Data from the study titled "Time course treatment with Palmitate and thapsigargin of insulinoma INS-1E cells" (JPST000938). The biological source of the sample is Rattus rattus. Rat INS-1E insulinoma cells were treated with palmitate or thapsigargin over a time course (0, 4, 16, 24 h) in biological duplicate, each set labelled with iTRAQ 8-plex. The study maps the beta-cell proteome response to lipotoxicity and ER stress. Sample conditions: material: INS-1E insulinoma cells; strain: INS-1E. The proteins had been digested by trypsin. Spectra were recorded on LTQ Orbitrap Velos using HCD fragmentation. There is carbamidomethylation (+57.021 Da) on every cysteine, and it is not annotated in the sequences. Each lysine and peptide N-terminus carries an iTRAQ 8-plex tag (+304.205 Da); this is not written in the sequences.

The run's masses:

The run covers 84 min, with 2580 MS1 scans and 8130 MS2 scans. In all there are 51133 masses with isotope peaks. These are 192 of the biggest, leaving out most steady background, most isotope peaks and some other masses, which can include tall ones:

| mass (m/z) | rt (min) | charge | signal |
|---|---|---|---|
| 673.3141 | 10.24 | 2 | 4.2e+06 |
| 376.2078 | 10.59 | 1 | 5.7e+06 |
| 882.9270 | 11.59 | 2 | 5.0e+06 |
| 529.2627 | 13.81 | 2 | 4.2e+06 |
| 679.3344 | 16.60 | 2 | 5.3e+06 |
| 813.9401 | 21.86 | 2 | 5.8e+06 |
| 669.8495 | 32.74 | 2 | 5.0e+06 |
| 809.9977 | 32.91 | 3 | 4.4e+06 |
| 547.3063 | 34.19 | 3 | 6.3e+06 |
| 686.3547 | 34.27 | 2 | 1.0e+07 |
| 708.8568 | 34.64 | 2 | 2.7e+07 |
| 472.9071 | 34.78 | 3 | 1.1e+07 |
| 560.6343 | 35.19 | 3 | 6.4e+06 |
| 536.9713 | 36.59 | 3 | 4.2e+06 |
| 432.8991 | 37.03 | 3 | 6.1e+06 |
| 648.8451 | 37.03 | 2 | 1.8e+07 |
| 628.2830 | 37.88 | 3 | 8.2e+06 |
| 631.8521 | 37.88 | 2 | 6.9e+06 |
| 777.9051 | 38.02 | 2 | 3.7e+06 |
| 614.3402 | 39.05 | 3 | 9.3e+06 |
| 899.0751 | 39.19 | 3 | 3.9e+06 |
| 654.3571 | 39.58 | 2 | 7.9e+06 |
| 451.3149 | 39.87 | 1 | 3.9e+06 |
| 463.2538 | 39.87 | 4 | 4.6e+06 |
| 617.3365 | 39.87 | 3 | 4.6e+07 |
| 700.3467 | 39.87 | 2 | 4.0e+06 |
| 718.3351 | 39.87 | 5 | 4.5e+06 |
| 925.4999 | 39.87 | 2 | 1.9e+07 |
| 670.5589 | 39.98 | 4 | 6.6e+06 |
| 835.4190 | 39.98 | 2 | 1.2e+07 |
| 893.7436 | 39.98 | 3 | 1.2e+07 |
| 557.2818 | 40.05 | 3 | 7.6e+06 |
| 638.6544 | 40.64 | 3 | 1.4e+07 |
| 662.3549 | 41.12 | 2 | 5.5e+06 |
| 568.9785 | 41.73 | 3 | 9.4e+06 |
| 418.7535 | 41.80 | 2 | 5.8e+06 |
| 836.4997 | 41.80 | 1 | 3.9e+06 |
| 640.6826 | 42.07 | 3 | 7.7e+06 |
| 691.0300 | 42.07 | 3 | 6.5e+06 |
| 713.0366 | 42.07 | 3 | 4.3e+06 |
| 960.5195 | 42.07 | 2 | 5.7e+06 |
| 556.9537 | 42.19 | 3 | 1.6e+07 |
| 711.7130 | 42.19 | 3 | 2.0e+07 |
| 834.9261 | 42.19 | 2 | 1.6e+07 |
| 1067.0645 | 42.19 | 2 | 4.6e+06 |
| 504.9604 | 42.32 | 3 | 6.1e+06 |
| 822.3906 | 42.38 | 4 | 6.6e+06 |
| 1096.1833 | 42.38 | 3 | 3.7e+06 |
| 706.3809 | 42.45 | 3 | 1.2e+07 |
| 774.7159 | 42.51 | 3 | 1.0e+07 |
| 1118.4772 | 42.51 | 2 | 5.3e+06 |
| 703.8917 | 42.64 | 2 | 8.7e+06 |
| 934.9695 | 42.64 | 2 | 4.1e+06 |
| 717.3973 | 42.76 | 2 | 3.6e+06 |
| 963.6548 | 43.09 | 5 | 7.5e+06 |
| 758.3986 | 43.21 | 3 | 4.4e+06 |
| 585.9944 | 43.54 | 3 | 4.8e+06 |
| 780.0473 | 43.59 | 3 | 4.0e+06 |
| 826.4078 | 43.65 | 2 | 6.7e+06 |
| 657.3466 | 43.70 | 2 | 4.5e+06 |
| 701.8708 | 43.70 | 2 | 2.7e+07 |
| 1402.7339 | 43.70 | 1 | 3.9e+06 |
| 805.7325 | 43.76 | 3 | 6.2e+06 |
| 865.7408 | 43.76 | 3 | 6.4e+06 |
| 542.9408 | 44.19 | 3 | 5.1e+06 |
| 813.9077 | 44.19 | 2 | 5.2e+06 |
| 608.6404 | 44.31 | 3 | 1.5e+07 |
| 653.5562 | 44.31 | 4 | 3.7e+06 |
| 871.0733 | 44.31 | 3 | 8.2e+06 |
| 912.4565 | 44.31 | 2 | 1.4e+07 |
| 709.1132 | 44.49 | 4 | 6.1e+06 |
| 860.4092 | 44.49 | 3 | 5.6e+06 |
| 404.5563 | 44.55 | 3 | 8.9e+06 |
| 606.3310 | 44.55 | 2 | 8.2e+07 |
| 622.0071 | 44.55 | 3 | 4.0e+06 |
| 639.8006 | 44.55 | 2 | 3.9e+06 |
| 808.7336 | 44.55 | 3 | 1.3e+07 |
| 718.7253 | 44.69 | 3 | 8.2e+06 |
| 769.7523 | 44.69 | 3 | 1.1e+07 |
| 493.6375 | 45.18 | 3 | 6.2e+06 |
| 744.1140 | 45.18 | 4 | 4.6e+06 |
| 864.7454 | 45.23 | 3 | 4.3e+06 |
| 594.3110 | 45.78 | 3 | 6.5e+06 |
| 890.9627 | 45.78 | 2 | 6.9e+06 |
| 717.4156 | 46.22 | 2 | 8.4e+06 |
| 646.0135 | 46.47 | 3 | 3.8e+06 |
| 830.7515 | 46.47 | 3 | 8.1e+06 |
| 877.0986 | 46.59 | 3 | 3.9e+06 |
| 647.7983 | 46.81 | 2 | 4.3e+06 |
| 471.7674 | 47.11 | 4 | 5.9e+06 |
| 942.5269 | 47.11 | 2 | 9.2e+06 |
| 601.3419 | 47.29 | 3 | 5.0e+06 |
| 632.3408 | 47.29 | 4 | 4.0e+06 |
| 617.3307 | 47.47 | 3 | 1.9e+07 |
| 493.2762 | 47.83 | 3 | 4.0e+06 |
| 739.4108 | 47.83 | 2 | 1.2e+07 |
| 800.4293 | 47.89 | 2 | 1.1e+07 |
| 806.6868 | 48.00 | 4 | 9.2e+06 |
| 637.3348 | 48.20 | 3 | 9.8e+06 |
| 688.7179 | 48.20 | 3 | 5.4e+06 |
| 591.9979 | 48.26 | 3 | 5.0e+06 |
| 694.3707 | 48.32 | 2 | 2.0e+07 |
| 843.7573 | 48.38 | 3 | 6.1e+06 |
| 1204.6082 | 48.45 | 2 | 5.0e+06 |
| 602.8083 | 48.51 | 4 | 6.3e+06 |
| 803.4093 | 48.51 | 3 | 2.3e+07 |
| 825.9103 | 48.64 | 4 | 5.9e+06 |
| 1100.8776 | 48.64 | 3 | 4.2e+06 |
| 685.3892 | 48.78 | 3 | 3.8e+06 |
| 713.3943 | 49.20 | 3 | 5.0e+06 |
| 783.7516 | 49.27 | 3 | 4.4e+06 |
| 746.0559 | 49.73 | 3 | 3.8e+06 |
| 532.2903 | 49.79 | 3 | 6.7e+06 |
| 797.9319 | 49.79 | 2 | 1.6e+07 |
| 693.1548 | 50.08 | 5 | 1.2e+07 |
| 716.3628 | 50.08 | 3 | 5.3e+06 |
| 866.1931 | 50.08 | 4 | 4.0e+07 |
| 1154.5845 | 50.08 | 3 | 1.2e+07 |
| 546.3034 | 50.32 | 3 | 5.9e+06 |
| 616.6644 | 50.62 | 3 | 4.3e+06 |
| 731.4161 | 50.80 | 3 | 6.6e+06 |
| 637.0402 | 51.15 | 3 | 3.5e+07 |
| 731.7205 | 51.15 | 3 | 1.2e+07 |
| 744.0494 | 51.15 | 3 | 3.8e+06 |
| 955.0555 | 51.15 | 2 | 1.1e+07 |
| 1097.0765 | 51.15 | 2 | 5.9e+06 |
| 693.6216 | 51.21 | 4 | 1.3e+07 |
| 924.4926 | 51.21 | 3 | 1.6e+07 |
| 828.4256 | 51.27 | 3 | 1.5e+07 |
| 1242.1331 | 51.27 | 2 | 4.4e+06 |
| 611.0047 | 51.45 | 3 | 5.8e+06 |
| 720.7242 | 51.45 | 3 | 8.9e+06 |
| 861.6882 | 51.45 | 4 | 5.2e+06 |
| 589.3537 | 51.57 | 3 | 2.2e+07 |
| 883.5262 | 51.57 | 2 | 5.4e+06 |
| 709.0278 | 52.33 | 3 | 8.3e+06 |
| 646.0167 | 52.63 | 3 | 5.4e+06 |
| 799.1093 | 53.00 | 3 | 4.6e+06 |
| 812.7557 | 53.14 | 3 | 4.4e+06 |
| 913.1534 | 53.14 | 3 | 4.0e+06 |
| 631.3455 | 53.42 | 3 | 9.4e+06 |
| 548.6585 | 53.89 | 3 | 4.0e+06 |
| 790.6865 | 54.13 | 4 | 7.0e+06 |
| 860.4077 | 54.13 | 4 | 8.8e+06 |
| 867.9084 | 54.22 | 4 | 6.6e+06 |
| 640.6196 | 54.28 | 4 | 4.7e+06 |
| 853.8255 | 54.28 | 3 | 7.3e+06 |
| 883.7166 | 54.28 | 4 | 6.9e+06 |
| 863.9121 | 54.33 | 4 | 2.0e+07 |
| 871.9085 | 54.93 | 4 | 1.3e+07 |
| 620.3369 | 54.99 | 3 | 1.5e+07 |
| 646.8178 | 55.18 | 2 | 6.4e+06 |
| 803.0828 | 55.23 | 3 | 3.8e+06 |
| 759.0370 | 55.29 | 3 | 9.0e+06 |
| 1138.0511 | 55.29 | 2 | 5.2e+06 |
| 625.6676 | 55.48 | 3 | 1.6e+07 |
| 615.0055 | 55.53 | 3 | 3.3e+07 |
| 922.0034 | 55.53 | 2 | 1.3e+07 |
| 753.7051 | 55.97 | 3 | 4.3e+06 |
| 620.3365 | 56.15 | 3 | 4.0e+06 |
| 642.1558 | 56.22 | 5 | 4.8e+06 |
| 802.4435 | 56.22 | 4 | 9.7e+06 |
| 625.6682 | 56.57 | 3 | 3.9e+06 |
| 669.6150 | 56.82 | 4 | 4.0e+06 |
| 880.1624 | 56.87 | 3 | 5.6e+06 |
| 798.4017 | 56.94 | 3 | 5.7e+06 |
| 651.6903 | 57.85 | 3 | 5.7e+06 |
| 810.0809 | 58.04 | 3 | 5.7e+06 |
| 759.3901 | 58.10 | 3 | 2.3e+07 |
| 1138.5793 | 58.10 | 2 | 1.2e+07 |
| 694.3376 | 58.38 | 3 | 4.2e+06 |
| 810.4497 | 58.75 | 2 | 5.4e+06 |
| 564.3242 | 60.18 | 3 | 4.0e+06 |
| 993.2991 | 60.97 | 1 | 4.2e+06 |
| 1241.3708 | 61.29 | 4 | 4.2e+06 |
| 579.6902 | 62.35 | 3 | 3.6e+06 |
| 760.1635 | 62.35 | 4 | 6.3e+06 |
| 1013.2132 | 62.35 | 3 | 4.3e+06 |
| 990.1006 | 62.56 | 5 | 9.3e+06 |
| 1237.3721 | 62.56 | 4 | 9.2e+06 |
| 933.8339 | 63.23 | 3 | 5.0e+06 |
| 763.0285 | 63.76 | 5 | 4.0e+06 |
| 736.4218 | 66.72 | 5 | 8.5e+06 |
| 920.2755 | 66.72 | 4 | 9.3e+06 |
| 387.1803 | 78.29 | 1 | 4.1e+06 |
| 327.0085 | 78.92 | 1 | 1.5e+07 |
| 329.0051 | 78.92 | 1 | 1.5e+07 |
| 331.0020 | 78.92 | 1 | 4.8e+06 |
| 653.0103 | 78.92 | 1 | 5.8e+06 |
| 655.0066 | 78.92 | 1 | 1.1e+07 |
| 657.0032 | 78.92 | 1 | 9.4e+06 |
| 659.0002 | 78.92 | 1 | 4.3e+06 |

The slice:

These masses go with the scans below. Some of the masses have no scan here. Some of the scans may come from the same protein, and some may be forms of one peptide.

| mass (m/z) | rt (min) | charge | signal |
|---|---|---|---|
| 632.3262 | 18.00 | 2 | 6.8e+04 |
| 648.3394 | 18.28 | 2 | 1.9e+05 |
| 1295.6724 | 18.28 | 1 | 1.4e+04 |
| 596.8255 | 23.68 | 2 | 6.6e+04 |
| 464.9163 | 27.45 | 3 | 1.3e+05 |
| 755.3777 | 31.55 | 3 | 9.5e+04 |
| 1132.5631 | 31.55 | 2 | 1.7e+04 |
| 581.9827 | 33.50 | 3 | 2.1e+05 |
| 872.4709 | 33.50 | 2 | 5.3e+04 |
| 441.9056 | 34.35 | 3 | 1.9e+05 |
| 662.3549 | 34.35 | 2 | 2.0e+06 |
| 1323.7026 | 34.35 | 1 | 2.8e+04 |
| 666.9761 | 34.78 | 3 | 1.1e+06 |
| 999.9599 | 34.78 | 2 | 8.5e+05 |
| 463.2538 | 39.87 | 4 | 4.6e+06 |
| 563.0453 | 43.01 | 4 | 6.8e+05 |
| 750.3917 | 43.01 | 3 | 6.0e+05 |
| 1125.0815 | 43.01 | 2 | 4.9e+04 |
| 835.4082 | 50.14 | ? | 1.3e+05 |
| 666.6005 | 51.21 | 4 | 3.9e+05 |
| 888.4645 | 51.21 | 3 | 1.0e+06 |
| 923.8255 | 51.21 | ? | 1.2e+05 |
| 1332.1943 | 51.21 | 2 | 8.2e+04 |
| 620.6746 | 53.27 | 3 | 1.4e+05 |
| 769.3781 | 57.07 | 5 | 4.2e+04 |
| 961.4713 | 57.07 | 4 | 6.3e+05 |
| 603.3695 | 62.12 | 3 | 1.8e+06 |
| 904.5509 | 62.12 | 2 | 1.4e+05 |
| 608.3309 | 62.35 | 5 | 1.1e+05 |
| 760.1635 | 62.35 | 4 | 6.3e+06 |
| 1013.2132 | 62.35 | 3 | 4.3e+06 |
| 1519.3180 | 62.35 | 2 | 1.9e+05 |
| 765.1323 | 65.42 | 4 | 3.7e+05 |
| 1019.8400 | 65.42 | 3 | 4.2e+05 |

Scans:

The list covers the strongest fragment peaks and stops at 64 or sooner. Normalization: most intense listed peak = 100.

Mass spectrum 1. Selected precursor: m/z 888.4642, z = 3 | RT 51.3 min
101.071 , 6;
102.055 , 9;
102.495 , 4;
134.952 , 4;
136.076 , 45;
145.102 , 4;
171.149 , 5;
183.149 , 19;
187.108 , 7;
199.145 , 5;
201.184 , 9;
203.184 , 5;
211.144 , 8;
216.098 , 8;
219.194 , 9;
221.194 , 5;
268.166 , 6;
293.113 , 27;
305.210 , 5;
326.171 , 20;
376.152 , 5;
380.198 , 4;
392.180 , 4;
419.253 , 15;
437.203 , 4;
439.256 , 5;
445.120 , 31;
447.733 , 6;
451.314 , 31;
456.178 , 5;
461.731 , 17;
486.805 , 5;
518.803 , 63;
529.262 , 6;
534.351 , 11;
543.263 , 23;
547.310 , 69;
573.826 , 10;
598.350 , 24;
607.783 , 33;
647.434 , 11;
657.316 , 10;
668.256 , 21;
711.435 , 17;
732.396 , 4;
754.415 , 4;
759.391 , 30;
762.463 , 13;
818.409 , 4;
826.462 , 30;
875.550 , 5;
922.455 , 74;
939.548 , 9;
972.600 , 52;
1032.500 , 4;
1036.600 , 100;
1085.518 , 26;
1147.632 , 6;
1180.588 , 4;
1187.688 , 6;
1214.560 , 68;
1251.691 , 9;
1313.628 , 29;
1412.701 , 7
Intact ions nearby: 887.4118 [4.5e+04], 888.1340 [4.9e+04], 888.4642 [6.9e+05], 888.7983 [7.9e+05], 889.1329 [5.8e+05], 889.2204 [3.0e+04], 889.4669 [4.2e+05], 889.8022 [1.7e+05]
Ions assigned: 451.314: y1; 598.350: y2; 711.435: y3; 826.462: y4; 939.548: y5; 1036.600: y6; 518.803: y6++; 1251.691: y8; 419.253: b1; 547.310: b2; 759.391: b4; 922.455: b5; 1085.518: b6; 1214.560: b7; 1313.628: b8; 1412.701: b9; 534.351: y2-CH4SO; 647.434: y3-CH4SO; 762.463: y4-CH4SO; 875.550: y5-CH4SO; 972.600: y6-CH4SO; 486.805: y6-CH4SO++; 1147.632: y7-NH3; 573.826: y7-H2O++; 1187.688: y8-CH4SO; 171.149: internal-VV-CO; 183.149: internal-PI-CO; 187.108: internal-VS; 199.145: internal-VV; 211.144: internal-PI; 216.098: internal-SQ; 293.113: internal-YE; 326.171: internal-PID; 376.152: internal-PDY; 392.180: internal-YEV; 439.256: internal-PIDL; 456.178: internal-YYE; 668.256: internal-PDYYE; 101.071: immonium Q; 102.055: immonium E; 136.076: immonium Y; 305.210: tag ion
Possible identities:
1. NQPDYYEVVSQPIDLM(ox)K	0.99

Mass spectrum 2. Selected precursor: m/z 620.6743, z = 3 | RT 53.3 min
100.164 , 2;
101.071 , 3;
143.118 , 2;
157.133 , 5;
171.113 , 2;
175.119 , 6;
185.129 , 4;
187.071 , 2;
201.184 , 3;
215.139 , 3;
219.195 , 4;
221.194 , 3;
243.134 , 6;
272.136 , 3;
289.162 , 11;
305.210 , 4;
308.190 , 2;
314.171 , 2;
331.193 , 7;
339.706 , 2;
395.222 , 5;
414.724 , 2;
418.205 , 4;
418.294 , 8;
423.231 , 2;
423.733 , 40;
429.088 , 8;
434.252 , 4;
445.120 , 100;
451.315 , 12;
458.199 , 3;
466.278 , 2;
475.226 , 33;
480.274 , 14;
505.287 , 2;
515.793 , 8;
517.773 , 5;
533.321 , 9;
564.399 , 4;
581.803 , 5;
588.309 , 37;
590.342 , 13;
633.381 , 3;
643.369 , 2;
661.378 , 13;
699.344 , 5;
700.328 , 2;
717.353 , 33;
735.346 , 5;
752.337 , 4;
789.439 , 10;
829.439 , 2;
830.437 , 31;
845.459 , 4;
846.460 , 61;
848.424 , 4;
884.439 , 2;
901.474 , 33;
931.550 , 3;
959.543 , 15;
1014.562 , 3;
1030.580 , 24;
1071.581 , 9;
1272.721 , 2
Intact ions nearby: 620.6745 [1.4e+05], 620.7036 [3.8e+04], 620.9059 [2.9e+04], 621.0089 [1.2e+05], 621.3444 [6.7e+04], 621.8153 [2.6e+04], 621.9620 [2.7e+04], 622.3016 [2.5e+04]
Ions assigned: 175.119: y1; 289.162: y2; 418.205: y3; 475.226: y4; 588.309: y5; 717.353: y6; 830.437: y7; 901.474: y8; 1014.562: y9; 1071.581: y10; 418.294: b1; 533.321: b2; 590.342: b3; 661.378: b4; 789.439: b5; 846.460: b6; 959.543: b7; 1030.580: b8; 1272.721: b10; 272.136: y2-NH3; 458.199: y4-NH3; 699.344: y6-H2O; 700.328: y6-NH3; 884.439: y8-NH3; 643.369: b4-H2O; 829.439: b6-NH3; 633.381: a4; 931.550: a7; 143.118: internal-GL-CO; 157.133: internal-LA-CO; 171.113: internal-GL; 185.129: internal-LA; 187.071: internal-GE; 215.139: internal-LE-CO; 243.134: internal-LE; 314.171: internal-ALE; 101.071: immonium Q; 305.210: tag ion
Possible identities:
1. LDGAQGLALEIGENR	0.99

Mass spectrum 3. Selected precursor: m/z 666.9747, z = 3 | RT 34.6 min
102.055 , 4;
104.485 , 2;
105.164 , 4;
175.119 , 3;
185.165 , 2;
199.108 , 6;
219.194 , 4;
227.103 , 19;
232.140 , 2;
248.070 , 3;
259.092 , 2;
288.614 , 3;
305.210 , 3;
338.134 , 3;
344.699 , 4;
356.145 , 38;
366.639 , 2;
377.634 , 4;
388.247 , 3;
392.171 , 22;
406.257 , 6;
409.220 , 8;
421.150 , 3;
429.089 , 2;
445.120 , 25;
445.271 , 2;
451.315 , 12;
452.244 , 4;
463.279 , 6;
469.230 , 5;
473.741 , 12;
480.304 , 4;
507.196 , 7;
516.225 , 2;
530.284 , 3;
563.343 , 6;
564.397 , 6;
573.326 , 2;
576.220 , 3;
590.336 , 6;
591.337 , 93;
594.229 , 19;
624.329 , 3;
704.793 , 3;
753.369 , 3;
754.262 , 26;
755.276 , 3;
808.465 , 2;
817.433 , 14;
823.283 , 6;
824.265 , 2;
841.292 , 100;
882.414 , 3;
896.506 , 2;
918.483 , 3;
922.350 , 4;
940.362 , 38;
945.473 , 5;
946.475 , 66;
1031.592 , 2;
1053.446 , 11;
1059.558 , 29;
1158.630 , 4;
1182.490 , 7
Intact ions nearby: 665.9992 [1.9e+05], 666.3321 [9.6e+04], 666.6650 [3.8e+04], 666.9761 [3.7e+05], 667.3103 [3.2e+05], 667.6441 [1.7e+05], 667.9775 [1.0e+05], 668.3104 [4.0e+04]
Ions assigned: 175.119: y1; 232.140: y2; 392.171: y3; 507.196: y4; 594.229: y5; 754.262: y6; 377.634: y6++; 841.292: y7; 421.150: y7++; 940.362: y8; 1053.446: y9; 1182.490: y10; 704.793: y12++; 406.257: b1; 463.279: b2; 591.337: b3; 817.433: b5; 946.475: b6; 1059.558: b7; 1158.630: b8; 576.220: y5-H2O; 288.614: y5-H2O++; 823.283: y7-H2O; 824.265: y7-NH3; 922.350: y8-H2O; 445.271: b2-H2O; 573.326: b3-H2O; 563.343: a3; 918.483: a6; 199.108: internal-PE-CO; 227.103: internal-PE; 248.070: internal-SC; 259.092: internal-EE; 338.134: internal-PEE-H2O; 356.145: internal-PEE; 469.230: internal-PEEL; 102.055: immonium E; 305.210: tag ion; 755.276: y6 isotope
Possible identities:
1. TGQPEELVSCSDCGR	0.99
Another precursor seems to contribute: M(ox)TAEEM(ox)ASDELK, charge 3, m/z 665.67; its peaks: 451.315: y1; 564.397: y2; 624.329: b3; 753.369: b4; 808.465: y4; 882.414: b5

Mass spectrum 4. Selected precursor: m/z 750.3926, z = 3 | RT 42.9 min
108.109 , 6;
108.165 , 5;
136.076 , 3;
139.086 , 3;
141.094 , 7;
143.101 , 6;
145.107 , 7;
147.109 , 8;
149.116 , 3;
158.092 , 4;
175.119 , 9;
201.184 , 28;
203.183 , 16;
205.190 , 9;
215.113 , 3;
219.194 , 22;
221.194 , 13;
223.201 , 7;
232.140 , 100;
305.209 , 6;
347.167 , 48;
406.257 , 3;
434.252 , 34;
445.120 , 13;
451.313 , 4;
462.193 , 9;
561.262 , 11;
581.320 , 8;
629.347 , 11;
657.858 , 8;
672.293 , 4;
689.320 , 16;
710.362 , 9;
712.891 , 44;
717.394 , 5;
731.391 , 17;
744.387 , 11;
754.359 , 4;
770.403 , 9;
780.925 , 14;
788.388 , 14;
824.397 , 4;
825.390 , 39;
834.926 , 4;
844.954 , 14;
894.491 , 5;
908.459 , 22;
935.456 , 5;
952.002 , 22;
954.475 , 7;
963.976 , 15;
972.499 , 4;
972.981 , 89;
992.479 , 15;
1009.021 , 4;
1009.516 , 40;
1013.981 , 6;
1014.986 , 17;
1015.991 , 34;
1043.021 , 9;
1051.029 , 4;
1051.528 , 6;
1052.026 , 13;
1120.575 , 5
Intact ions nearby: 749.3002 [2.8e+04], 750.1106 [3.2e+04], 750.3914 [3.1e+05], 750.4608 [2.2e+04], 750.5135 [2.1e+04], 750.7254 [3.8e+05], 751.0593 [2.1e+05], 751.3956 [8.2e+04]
Ions assigned: 175.119: y1; 232.140: y2; 347.167: y3; 462.193: y4; 561.262: y5; 689.320: y6; 788.388: y7; 935.456: y8; 992.479: y9; 712.891: y10++; 770.403: y11++; 834.926: y12++; 908.459: y13++; 434.252: b1; 581.320: b2; 710.362: b3; 825.390: b4; 629.347: b5++; 657.858: b6++; 731.391: b7++; 780.925: b8++; 844.954: b9++; 894.491: b10++; 952.002: b11++; 1009.516: b12++; 158.092: y1-NH3; 215.113: y2-NH3; 672.293: y6-NH3; 406.257: a1; 744.387: precursor-H2O+++; 305.209: tag ion
Possible identities:
1. EFEDKGFVQVDDGR	0.99

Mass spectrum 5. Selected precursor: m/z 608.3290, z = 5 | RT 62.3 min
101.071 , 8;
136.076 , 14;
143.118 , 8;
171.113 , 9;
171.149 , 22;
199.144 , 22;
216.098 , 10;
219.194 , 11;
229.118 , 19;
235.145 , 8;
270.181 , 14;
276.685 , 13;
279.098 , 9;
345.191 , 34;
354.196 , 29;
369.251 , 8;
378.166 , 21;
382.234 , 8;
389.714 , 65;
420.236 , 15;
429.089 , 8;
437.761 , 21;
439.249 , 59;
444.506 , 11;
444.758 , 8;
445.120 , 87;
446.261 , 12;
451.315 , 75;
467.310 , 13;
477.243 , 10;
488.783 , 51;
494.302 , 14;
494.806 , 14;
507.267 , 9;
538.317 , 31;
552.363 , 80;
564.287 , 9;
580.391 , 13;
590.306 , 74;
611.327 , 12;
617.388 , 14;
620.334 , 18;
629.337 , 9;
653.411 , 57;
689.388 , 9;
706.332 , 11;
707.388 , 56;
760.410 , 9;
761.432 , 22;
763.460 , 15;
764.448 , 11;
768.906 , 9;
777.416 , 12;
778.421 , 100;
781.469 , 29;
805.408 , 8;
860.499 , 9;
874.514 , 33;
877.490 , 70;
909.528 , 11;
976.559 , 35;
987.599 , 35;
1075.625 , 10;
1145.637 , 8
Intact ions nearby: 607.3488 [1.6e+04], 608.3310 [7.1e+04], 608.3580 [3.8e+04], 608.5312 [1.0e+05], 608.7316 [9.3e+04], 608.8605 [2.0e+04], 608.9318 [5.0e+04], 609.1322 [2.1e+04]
Ions assigned: 451.315: y1; 552.363: y2; 276.685: y2++; 653.411: y3; 781.469: y4; 909.528: y5; 629.337: y8++; 420.236: b1; 507.267: b2; 707.388: b4; 778.421: b5; 877.490: b6; 976.559: b7; 1075.625: b8; 763.460: y4-H2O; 764.448: y4-NH3; 382.234: y4-H2O++; 446.261: y5-H2O++; 620.334: y8-H2O++; 777.416: y11-H2O++; 590.306: b3-H2O; 760.410: b5-H2O; 143.118: internal-VA-CO; 171.113: internal-VA; 171.149: internal-VV-CO; 199.144: internal-VV; 216.098: internal-TN; 229.118: internal-DI; 270.181: internal-VAV; 279.098: internal-YD; 369.251: internal-VAVV; 378.166: internal-VYD; 101.071: immonium Q; 136.076: immonium Y
Possible identities:
1. DSTVAVVVYDITNVNSFQQTTK	0.99

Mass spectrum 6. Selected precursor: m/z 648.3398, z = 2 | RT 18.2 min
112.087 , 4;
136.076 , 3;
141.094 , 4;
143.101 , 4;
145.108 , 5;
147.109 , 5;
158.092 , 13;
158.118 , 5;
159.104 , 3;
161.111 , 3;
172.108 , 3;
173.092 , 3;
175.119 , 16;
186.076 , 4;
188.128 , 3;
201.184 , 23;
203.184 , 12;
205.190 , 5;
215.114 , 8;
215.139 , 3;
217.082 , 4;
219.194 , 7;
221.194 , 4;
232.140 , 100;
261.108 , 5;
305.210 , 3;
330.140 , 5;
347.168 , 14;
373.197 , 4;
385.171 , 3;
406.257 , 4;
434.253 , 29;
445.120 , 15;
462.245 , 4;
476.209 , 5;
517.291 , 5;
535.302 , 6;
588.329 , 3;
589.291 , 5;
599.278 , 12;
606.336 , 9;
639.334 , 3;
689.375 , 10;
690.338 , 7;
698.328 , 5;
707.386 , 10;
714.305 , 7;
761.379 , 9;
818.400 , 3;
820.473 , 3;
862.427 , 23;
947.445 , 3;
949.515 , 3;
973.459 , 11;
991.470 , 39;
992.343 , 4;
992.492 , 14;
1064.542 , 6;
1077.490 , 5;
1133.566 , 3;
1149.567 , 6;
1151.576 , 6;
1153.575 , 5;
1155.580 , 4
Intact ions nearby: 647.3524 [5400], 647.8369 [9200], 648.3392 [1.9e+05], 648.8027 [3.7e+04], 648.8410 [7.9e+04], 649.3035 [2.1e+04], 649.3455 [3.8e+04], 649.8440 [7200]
Ions assigned: 175.119: y1; 232.140: y2; 347.168: y3; 476.209: y4; 589.291: y5; 690.338: y6; 761.379: y7; 862.427: y8; 434.253: b1; 535.302: b2; 606.336: b3; 707.386: b4; 820.473: b5; 949.515: b6; 1064.542: b7; 158.092: y1-NH3; 215.114: y2-NH3; 330.140: y3-NH3; 517.291: b2-H2O; 588.329: b3-H2O; 689.375: b4-H2O; 406.257: a1; 639.334: precursor-H2O++; 173.092: internal-TA; 215.139: internal-TL; 112.087: immonium R-NH3; 305.210: tag ion
Possible identities:
1. ETATLEDGR	0.99

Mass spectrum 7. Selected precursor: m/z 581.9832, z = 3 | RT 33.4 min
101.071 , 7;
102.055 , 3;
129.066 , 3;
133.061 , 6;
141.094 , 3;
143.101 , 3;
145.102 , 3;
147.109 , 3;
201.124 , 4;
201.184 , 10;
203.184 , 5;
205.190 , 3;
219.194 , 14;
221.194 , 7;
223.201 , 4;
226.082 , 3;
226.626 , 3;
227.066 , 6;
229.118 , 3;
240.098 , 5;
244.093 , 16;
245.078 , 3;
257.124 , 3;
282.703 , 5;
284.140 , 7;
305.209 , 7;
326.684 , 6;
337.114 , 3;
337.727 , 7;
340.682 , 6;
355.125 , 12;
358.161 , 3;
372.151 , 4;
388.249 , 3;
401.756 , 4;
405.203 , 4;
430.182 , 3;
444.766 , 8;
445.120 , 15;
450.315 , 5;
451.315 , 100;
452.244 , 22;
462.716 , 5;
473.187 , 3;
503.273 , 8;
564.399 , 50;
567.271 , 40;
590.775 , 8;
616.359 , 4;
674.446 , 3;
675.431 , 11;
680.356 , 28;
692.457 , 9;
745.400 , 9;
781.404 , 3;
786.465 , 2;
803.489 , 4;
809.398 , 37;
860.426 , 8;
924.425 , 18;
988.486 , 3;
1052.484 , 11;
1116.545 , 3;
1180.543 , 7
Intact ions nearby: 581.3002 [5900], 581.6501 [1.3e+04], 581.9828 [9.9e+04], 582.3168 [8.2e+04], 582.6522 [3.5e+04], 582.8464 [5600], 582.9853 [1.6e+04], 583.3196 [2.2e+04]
Ions assigned: 451.315: y1; 564.399: y2; 282.703: y2++; 692.457: y3; 452.244: b1; 567.271: b2; 680.356: b3; 809.398: b4; 924.425: b5; 1052.484: b6; 1180.543: b7; 674.446: y3-H2O; 675.431: y3-NH3; 803.489: y4-NH3; 503.273: b2-CH4SO; 616.359: b3-CH4SO; 745.400: b4-CH4SO; 860.426: b5-CH4SO; 988.486: b6-CH4SO; 1116.545: b7-CH4SO; 781.404: a4; 201.124: internal-DL-CO; 227.066: internal-ED-H2O; 229.118: internal-DL; 244.093: internal-DQ; 245.078: internal-ED; 257.124: internal-QQ; 358.161: internal-DLE; 372.151: internal-DQQ; 473.187: internal-DLED; 101.071: immonium Q; 102.055: immonium E; 305.209: tag ion
Possible identities:
1. M(ox)DLEDQQIK	0.99

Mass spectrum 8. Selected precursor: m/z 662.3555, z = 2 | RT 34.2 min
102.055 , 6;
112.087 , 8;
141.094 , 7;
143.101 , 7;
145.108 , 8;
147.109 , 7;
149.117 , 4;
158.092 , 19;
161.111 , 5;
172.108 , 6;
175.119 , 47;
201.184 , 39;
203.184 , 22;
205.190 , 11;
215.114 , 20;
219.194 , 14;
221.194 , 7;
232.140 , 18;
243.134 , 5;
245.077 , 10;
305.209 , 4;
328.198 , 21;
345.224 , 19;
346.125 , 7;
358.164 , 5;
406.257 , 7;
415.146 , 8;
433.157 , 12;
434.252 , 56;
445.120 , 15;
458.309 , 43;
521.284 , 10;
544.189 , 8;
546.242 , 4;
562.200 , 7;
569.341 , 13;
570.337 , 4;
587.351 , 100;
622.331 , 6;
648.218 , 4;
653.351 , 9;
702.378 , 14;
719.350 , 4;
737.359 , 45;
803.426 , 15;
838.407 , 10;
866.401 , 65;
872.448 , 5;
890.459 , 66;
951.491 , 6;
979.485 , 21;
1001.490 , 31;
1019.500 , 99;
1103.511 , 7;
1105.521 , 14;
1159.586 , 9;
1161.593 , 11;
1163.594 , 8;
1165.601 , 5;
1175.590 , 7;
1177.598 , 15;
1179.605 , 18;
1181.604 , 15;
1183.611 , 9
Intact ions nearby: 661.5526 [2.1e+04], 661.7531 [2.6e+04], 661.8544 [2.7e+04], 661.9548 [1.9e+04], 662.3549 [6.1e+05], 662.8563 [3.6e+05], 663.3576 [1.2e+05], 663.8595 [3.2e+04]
Ions assigned: 175.119: y1; 232.140: y2; 345.224: y3; 458.309: y4; 587.351: y5; 702.378: y6; 803.426: y7; 890.459: y8; 434.252: b1; 521.284: b2; 622.331: b3; 737.359: b4; 866.401: b5; 979.485: b6; 158.092: y1-NH3; 215.114: y2-NH3; 328.198: y3-NH3; 569.341: y5-H2O; 872.448: y8-H2O; 719.350: b4-H2O; 406.257: a1; 838.407: a5; 951.491: a6; 653.351: precursor-H2O++; 243.134: internal-EI; 245.077: internal-DE; 346.125: internal-TDE; 358.164: internal-DEI; 433.157: internal-STDE; 102.055: immonium E; 112.087: immonium R-NH3; 305.209: tag ion; 570.337: y5-H2O isotope
Possible identities:
1. ESTDEILGR	0.99

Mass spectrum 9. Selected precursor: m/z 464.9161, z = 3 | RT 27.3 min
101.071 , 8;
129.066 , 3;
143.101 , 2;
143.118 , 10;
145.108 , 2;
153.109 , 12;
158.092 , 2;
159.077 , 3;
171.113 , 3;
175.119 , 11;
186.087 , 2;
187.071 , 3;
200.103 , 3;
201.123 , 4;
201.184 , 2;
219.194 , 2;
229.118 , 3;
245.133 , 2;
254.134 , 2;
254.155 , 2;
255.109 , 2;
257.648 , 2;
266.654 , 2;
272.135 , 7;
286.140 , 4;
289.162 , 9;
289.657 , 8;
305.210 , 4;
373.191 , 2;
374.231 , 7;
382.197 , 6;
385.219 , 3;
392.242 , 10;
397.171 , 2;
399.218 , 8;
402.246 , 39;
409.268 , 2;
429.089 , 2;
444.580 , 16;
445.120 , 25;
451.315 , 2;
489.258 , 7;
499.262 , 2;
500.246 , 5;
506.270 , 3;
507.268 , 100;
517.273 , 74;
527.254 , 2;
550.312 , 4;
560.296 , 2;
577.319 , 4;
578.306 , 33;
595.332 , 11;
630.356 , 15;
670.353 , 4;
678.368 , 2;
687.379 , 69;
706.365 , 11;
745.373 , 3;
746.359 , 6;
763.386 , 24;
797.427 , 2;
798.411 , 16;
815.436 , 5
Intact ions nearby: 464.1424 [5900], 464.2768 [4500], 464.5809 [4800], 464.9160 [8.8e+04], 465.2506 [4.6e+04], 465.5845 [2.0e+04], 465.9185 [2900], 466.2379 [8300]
Ions assigned: no ion series assigned
Possible identities: unassigned

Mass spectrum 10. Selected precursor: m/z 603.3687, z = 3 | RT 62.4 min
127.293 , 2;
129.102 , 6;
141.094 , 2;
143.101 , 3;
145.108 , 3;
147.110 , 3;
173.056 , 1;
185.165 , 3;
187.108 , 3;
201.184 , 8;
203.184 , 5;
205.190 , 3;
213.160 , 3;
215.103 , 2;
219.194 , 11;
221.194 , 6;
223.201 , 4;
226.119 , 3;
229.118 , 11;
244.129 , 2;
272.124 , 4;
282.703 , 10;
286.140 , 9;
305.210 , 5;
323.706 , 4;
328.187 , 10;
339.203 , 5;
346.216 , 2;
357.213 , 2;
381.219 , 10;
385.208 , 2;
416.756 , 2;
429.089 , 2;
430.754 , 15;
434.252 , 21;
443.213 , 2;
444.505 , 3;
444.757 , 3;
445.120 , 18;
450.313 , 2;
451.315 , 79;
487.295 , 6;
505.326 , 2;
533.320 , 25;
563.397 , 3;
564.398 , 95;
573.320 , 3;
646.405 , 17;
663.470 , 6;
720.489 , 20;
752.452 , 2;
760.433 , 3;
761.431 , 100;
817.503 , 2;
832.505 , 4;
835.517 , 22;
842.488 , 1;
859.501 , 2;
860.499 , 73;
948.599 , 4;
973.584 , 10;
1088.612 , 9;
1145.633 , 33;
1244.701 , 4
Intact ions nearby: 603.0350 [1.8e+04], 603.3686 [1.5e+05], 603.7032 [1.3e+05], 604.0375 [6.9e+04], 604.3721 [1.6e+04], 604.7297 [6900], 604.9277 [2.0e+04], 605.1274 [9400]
Ions assigned: 451.315: y1; 564.398: y2; 282.703: y2++; 663.470: y3; 720.489: y4; 835.517: y5; 948.599: y6; 434.252: b1; 533.320: b2; 646.405: b3; 761.431: b4; 860.499: b5; 973.584: b6; 1088.612: b7; 1145.633: b8; 1244.701: b9; 817.503: y5-H2O; 842.488: b5-H2O; 505.326: a2; 832.505: a5; 173.056: internal-DG; 185.165: internal-VL-CO; 187.108: internal-DV-CO; 213.160: internal-VL; 215.103: internal-DV; 229.118: internal-LD; 272.124: internal-DGV; 286.140: internal-LDG; 328.187: internal-VLD; 385.208: internal-VLDG; 443.213: internal-DVLD; 305.210: tag ion
Possible identities:
1. EVLDVLDGVLK	0.99

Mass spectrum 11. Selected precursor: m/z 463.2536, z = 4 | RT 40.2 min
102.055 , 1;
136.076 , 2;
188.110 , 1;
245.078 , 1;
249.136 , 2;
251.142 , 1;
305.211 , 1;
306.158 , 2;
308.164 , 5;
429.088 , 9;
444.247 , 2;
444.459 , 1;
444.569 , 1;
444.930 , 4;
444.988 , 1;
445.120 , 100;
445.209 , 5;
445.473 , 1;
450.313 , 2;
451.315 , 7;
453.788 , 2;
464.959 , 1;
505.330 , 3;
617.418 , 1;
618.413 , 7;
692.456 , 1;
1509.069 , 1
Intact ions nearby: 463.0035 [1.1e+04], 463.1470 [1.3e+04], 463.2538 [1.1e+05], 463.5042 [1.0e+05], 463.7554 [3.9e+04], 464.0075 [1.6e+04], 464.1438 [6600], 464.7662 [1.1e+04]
Ions assigned: no ion series assigned
Possible identities: not identified

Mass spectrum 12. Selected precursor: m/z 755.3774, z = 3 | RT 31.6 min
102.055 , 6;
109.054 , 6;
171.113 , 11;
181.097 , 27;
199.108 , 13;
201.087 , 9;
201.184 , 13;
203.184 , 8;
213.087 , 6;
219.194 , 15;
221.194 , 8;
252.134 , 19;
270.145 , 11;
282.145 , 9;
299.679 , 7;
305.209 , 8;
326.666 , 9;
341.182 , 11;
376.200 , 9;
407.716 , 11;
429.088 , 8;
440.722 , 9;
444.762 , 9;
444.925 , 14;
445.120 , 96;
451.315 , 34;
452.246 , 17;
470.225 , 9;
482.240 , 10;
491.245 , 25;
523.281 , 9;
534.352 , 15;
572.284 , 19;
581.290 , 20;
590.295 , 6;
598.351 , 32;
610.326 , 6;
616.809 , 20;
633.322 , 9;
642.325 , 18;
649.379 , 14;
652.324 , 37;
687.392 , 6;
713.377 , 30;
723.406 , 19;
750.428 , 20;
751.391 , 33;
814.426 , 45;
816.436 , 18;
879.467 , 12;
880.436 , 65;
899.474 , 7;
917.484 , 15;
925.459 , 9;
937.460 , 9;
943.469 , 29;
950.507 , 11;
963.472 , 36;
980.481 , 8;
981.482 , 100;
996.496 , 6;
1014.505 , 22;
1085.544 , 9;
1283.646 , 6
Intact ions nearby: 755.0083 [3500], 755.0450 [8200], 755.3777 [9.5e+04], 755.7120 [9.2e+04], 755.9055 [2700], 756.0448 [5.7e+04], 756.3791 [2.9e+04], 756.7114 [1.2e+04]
Ions assigned: 451.315: y1; 598.351: y2; 299.679: y2++; 713.377: y3; 814.426: y4; 407.716: y4++; 943.469: y5; 1014.505: y6; 1085.544: y7; 1283.646: y9; 642.325: y9++; 581.290: y13+++; 452.246: b1; 523.281: b2; 652.324: b3; 751.391: b4; 880.436: b5; 981.482: b6; 534.352: y2-CH4SO; 649.379: y3-CH4SO; 750.428: y4-CH4SO; 879.467: y5-CH4SO; 925.459: y5-H2O; 950.507: y6-CH4SO; 996.496: y6-H2O; 610.326: y9-CH4SO++; 633.322: y9-H2O++; 687.392: b4-CH4SO; 816.436: b5-CH4SO; 917.484: b6-CH4SO; 963.472: b6-H2O; 723.406: a4; 171.113: internal-TP-CO; 181.097: internal-TP-H2O; 199.108: internal-TP; 201.087: internal-AE; 252.134: internal-PTA-H2O; 270.145: internal-PTA; 341.182: internal-PTAA; 470.225: internal-PTAAE; 102.055: immonium E; 305.209: tag ion
Possible identities:
1. M(ox)AEVETPTAAETDM(ox)K	0.99

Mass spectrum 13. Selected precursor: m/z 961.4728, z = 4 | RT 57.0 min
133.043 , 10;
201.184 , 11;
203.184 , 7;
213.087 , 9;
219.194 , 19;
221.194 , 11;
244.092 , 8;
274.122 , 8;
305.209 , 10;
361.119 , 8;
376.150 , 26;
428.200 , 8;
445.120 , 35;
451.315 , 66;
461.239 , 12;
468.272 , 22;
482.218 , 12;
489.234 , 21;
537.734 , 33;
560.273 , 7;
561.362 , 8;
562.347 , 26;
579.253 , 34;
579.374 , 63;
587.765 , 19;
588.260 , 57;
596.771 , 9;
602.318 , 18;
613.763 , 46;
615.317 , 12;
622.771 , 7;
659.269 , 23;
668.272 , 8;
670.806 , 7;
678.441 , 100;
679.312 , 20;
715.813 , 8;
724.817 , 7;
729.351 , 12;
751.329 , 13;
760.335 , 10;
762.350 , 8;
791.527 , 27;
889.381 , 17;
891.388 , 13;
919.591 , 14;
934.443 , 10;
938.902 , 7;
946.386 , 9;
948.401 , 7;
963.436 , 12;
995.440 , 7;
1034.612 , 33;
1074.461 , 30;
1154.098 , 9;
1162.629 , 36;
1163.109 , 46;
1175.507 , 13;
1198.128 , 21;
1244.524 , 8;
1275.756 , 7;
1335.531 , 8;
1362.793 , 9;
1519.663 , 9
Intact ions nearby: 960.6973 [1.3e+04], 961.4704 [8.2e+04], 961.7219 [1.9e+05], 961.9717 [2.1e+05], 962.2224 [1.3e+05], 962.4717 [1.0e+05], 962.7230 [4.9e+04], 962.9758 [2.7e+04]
Ions assigned: 451.315: y1; 579.374: y2; 678.441: y3; 791.527: y4; 919.591: y5; 1034.612: y6; 1275.756: y8; 1362.793: y9; 1198.128: y18++; 468.272: b1; 615.317: b2; 729.351: b3; 889.381: b4; 946.386: b5; 1074.461: b6; 1175.507: b7; 1335.531: b8; 1519.663: b10; 561.362: y2-H2O; 562.347: y2-NH3; 1154.098: y17-NH3++; 213.087: internal-PD; 244.092: internal-QD; 274.122: internal-CI; 361.119: internal-CEA; 376.150: internal-PDY; 489.234: internal-PDYI; 602.318: internal-PDYIL; 762.350: internal-PDYILC; 133.043: immonium C(cam); 305.209: tag ion
Possible identities:
1. YM(ox)NCGQTCIAPDYILCEASLQDQIVQK	0.99

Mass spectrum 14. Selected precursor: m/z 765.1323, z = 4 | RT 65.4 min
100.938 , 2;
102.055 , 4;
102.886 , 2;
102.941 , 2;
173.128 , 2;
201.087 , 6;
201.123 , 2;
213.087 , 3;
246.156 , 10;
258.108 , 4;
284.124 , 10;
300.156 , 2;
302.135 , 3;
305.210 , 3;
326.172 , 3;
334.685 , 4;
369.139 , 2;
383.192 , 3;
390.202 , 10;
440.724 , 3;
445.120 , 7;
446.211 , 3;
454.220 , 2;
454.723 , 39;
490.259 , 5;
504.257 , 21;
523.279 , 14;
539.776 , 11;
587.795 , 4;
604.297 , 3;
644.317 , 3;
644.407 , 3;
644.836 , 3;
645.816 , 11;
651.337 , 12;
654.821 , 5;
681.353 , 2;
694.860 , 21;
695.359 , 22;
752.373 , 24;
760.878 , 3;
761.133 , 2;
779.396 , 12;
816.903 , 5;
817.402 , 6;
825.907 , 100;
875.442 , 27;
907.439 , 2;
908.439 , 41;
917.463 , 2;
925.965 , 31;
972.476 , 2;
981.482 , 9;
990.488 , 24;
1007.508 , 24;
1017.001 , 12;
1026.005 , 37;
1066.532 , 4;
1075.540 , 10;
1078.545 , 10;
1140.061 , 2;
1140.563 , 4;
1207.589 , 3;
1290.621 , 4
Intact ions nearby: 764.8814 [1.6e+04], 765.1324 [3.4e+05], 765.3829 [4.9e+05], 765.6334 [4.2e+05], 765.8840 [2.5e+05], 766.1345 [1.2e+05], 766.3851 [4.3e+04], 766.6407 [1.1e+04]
Ions assigned: 246.156: y2; 587.795: y10++; 694.860: y12++; 752.373: y13++; 825.907: y14++; 875.442: y15++; 925.965: y16++; 990.488: y17++; 1026.005: y18++; 1075.540: y19++; 1140.061: y20++; 523.279: b1; 651.337: b2; 779.396: b3; 908.439: b4; 1007.508: b5; 1078.545: b6; 1207.589: b7; 972.476: y8-NH3; 816.903: y14-H2O++; 817.402: y14-NH3++; 981.482: y17-H2O++; 1017.001: y18-H2O++; 1066.532: y19-H2O++; 1290.621: b8-H2O; 760.878: precursor-NH3++++; 173.128: internal-TV-CO; 201.087: internal-AE; 201.123: internal-TV; 258.108: internal-QE; 284.124: internal-AET-H2O; 300.156: internal-EVA; 302.135: internal-AET; 102.055: immonium E; 305.210: tag ion; 695.359: y12++ isotope; 761.133: precursor-NH3++++ isotope; 1140.563: y20++ isotope
Possible identities:
1. W(diox)QQEVAETVFDTINAETDRLEAR	0.90

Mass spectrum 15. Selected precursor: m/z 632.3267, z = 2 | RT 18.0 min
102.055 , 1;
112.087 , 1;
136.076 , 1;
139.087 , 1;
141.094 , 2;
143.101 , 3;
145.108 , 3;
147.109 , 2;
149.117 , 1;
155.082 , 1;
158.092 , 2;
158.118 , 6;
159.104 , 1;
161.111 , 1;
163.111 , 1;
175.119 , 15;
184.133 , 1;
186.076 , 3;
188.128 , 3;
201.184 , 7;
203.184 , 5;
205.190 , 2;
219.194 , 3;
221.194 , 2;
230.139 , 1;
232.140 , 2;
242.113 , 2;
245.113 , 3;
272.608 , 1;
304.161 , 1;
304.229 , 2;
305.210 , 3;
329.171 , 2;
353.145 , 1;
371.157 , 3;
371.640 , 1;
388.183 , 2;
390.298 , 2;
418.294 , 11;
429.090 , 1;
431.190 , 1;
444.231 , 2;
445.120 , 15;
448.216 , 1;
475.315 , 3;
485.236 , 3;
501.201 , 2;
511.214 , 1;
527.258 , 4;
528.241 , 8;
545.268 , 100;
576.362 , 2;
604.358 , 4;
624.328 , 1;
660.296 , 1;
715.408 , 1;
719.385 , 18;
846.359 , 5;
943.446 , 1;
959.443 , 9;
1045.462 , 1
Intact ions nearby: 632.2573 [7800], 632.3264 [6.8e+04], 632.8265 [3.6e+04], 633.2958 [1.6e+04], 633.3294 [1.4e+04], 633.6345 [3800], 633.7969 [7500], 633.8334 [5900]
Ions assigned: 175.119: y1; 304.161: y2; 448.216: y4; 545.268: y5; 660.296: y6; 846.359: y8; 418.294: b1; 475.315: b2; 604.358: b3; 719.385: b4; 158.092: y1-NH3; 431.190: y4-NH3; 527.258: y5-H2O; 528.241: y5-NH3; 390.298: a1; 576.362: a3; 155.082: internal-PG; 242.113: internal-PGS; 371.157: internal-PGSE; 102.055: immonium E; 112.087: immonium R-NH3; 305.210: tag ion
Possible identities:
1. LGEDPGSER	0.99

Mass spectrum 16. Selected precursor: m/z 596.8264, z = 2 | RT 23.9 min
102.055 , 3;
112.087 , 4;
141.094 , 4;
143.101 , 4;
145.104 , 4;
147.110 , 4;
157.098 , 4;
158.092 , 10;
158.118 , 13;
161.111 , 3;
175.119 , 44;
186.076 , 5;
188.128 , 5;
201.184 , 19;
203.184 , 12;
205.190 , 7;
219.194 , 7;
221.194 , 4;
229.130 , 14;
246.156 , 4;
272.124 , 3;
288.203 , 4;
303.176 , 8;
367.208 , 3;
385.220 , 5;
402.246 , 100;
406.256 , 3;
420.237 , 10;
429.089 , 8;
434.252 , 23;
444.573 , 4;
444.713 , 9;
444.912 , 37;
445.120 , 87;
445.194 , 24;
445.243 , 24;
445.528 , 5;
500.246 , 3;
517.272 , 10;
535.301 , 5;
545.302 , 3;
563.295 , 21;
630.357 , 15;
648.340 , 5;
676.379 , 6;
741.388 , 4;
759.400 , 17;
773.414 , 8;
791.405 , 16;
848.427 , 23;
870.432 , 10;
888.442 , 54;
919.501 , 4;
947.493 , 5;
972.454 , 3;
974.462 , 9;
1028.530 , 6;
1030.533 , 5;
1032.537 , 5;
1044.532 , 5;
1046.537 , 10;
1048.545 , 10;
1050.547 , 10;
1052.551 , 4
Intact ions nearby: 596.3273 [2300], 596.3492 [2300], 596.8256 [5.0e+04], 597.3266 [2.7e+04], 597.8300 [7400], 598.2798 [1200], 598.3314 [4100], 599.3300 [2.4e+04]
Ions assigned: 175.119: y1; 246.156: y2; 402.246: y4; 517.272: y5; 630.357: y6; 759.400: y7; 434.252: b1; 563.295: b2; 676.379: b3; 791.405: b4; 848.427: b5; 947.493: b6; 158.092: y1-NH3; 229.130: y2-NH3; 385.220: y4-NH3; 500.246: y5-NH3; 741.388: y7-H2O; 406.256: a1; 535.301: a2; 919.501: a6; 157.098: internal-GV; 272.124: internal-DGV; 102.055: immonium E; 112.087: immonium R-NH3
Possible identities:
1. EEIDGVAR	0.99

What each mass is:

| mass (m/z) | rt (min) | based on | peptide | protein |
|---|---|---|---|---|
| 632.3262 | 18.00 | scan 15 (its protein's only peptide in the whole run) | LGEDPGSER | Adaptor related protein complex 5 subunit zeta 1 (A0ABK0LWU2) (rests on one peptide) |
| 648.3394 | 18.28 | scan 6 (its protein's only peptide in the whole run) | ETATLEDGR | Dpy19l4 (rests on one peptide) |
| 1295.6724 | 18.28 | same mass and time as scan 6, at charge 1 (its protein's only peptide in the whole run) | ETATLEDGR | Dpy19l4 (rests on one peptide) |
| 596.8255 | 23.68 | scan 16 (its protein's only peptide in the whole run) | EEIDGVAR | Sco1 (rests on one peptide) |
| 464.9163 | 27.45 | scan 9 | unlabelled | - |
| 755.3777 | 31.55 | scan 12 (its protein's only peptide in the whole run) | M(ox)AEVETPTAAETDM(ox)K | Tmem222 (rests on one peptide) |
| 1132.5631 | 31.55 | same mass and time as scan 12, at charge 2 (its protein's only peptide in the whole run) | M(ox)AEVETPTAAETDM(ox)K | Tmem222 (rests on one peptide) |
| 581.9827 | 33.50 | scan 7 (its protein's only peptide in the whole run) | M(ox)DLEDQQIK | Supt5h (rests on one peptide) |
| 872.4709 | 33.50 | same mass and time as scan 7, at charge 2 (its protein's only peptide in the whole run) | M(ox)DLEDQQIK | Supt5h (rests on one peptide) |
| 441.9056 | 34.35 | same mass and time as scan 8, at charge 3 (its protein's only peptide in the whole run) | ESTDEILGR | Rab3gap1 (rests on one peptide) |
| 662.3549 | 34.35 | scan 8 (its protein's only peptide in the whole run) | ESTDEILGR | Rab3gap1 (rests on one peptide) |
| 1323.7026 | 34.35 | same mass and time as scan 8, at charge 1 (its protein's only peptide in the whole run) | ESTDEILGR | Rab3gap1 (rests on one peptide) |
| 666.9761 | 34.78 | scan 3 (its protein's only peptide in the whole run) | TGQPEELVSCSDCGR | Dpf2 (rests on one peptide) |
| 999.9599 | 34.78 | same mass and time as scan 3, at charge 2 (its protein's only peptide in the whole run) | TGQPEELVSCSDCGR | Dpf2 (rests on one peptide) |
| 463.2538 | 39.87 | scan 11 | unlabelled | - |
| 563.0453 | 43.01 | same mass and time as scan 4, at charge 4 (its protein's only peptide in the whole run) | EFEDKGFVQVDDGR | Rars1 (rests on one peptide) |
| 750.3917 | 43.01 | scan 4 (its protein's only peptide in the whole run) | EFEDKGFVQVDDGR | Rars1 (rests on one peptide) |
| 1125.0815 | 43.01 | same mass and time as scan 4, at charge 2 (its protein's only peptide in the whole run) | EFEDKGFVQVDDGR | Rars1 (rests on one peptide) |
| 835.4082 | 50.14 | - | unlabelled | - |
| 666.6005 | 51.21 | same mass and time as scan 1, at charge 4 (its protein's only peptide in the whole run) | NQPDYYEVVSQPIDLM(ox)K | Pbrm1 (rests on one peptide) |
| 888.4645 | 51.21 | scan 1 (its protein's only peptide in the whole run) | NQPDYYEVVSQPIDLM(ox)K | Pbrm1 (rests on one peptide) |
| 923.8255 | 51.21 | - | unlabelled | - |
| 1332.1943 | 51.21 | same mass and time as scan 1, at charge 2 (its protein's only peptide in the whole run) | NQPDYYEVVSQPIDLM(ox)K | Pbrm1 (rests on one peptide) |
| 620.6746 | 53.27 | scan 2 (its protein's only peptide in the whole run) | LDGAQGLALEIGENR | Pih1d1 (rests on one peptide) |
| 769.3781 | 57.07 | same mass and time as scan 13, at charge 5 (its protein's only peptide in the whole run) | YM(ox)NCGQTCIAPDYILCEASLQDQIVQK | Aldh3a2 (rests on one peptide) |
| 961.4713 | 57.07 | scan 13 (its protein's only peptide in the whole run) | YM(ox)NCGQTCIAPDYILCEASLQDQIVQK | Aldh3a2 (rests on one peptide) |
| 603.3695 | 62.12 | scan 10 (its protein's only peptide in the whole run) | EVLDVLDGVLK | Mrps27 (rests on one peptide) |
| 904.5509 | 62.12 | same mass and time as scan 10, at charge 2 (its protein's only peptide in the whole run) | EVLDVLDGVLK | Mrps27 (rests on one peptide) |
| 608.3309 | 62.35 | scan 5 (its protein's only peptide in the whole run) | DSTVAVVVYDITNVNSFQQTTK | Rab6a (rests on one peptide) |
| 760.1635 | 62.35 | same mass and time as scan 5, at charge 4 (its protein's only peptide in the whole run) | DSTVAVVVYDITNVNSFQQTTK | Rab6a (rests on one peptide) |
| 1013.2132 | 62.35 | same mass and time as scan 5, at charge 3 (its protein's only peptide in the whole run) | DSTVAVVVYDITNVNSFQQTTK | Rab6a (rests on one peptide) |
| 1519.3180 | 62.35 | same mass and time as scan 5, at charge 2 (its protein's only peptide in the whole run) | DSTVAVVVYDITNVNSFQQTTK | Rab6a (rests on one peptide) |
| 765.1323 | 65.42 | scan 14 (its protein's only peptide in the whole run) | W(diox)QQEVAETVFDTINAETDRLEAR | Grk2 (rests on one peptide) |
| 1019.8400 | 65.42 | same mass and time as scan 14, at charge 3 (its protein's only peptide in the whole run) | W(diox)QQEVAETVFDTINAETDRLEAR | Grk2 (rests on one peptide) |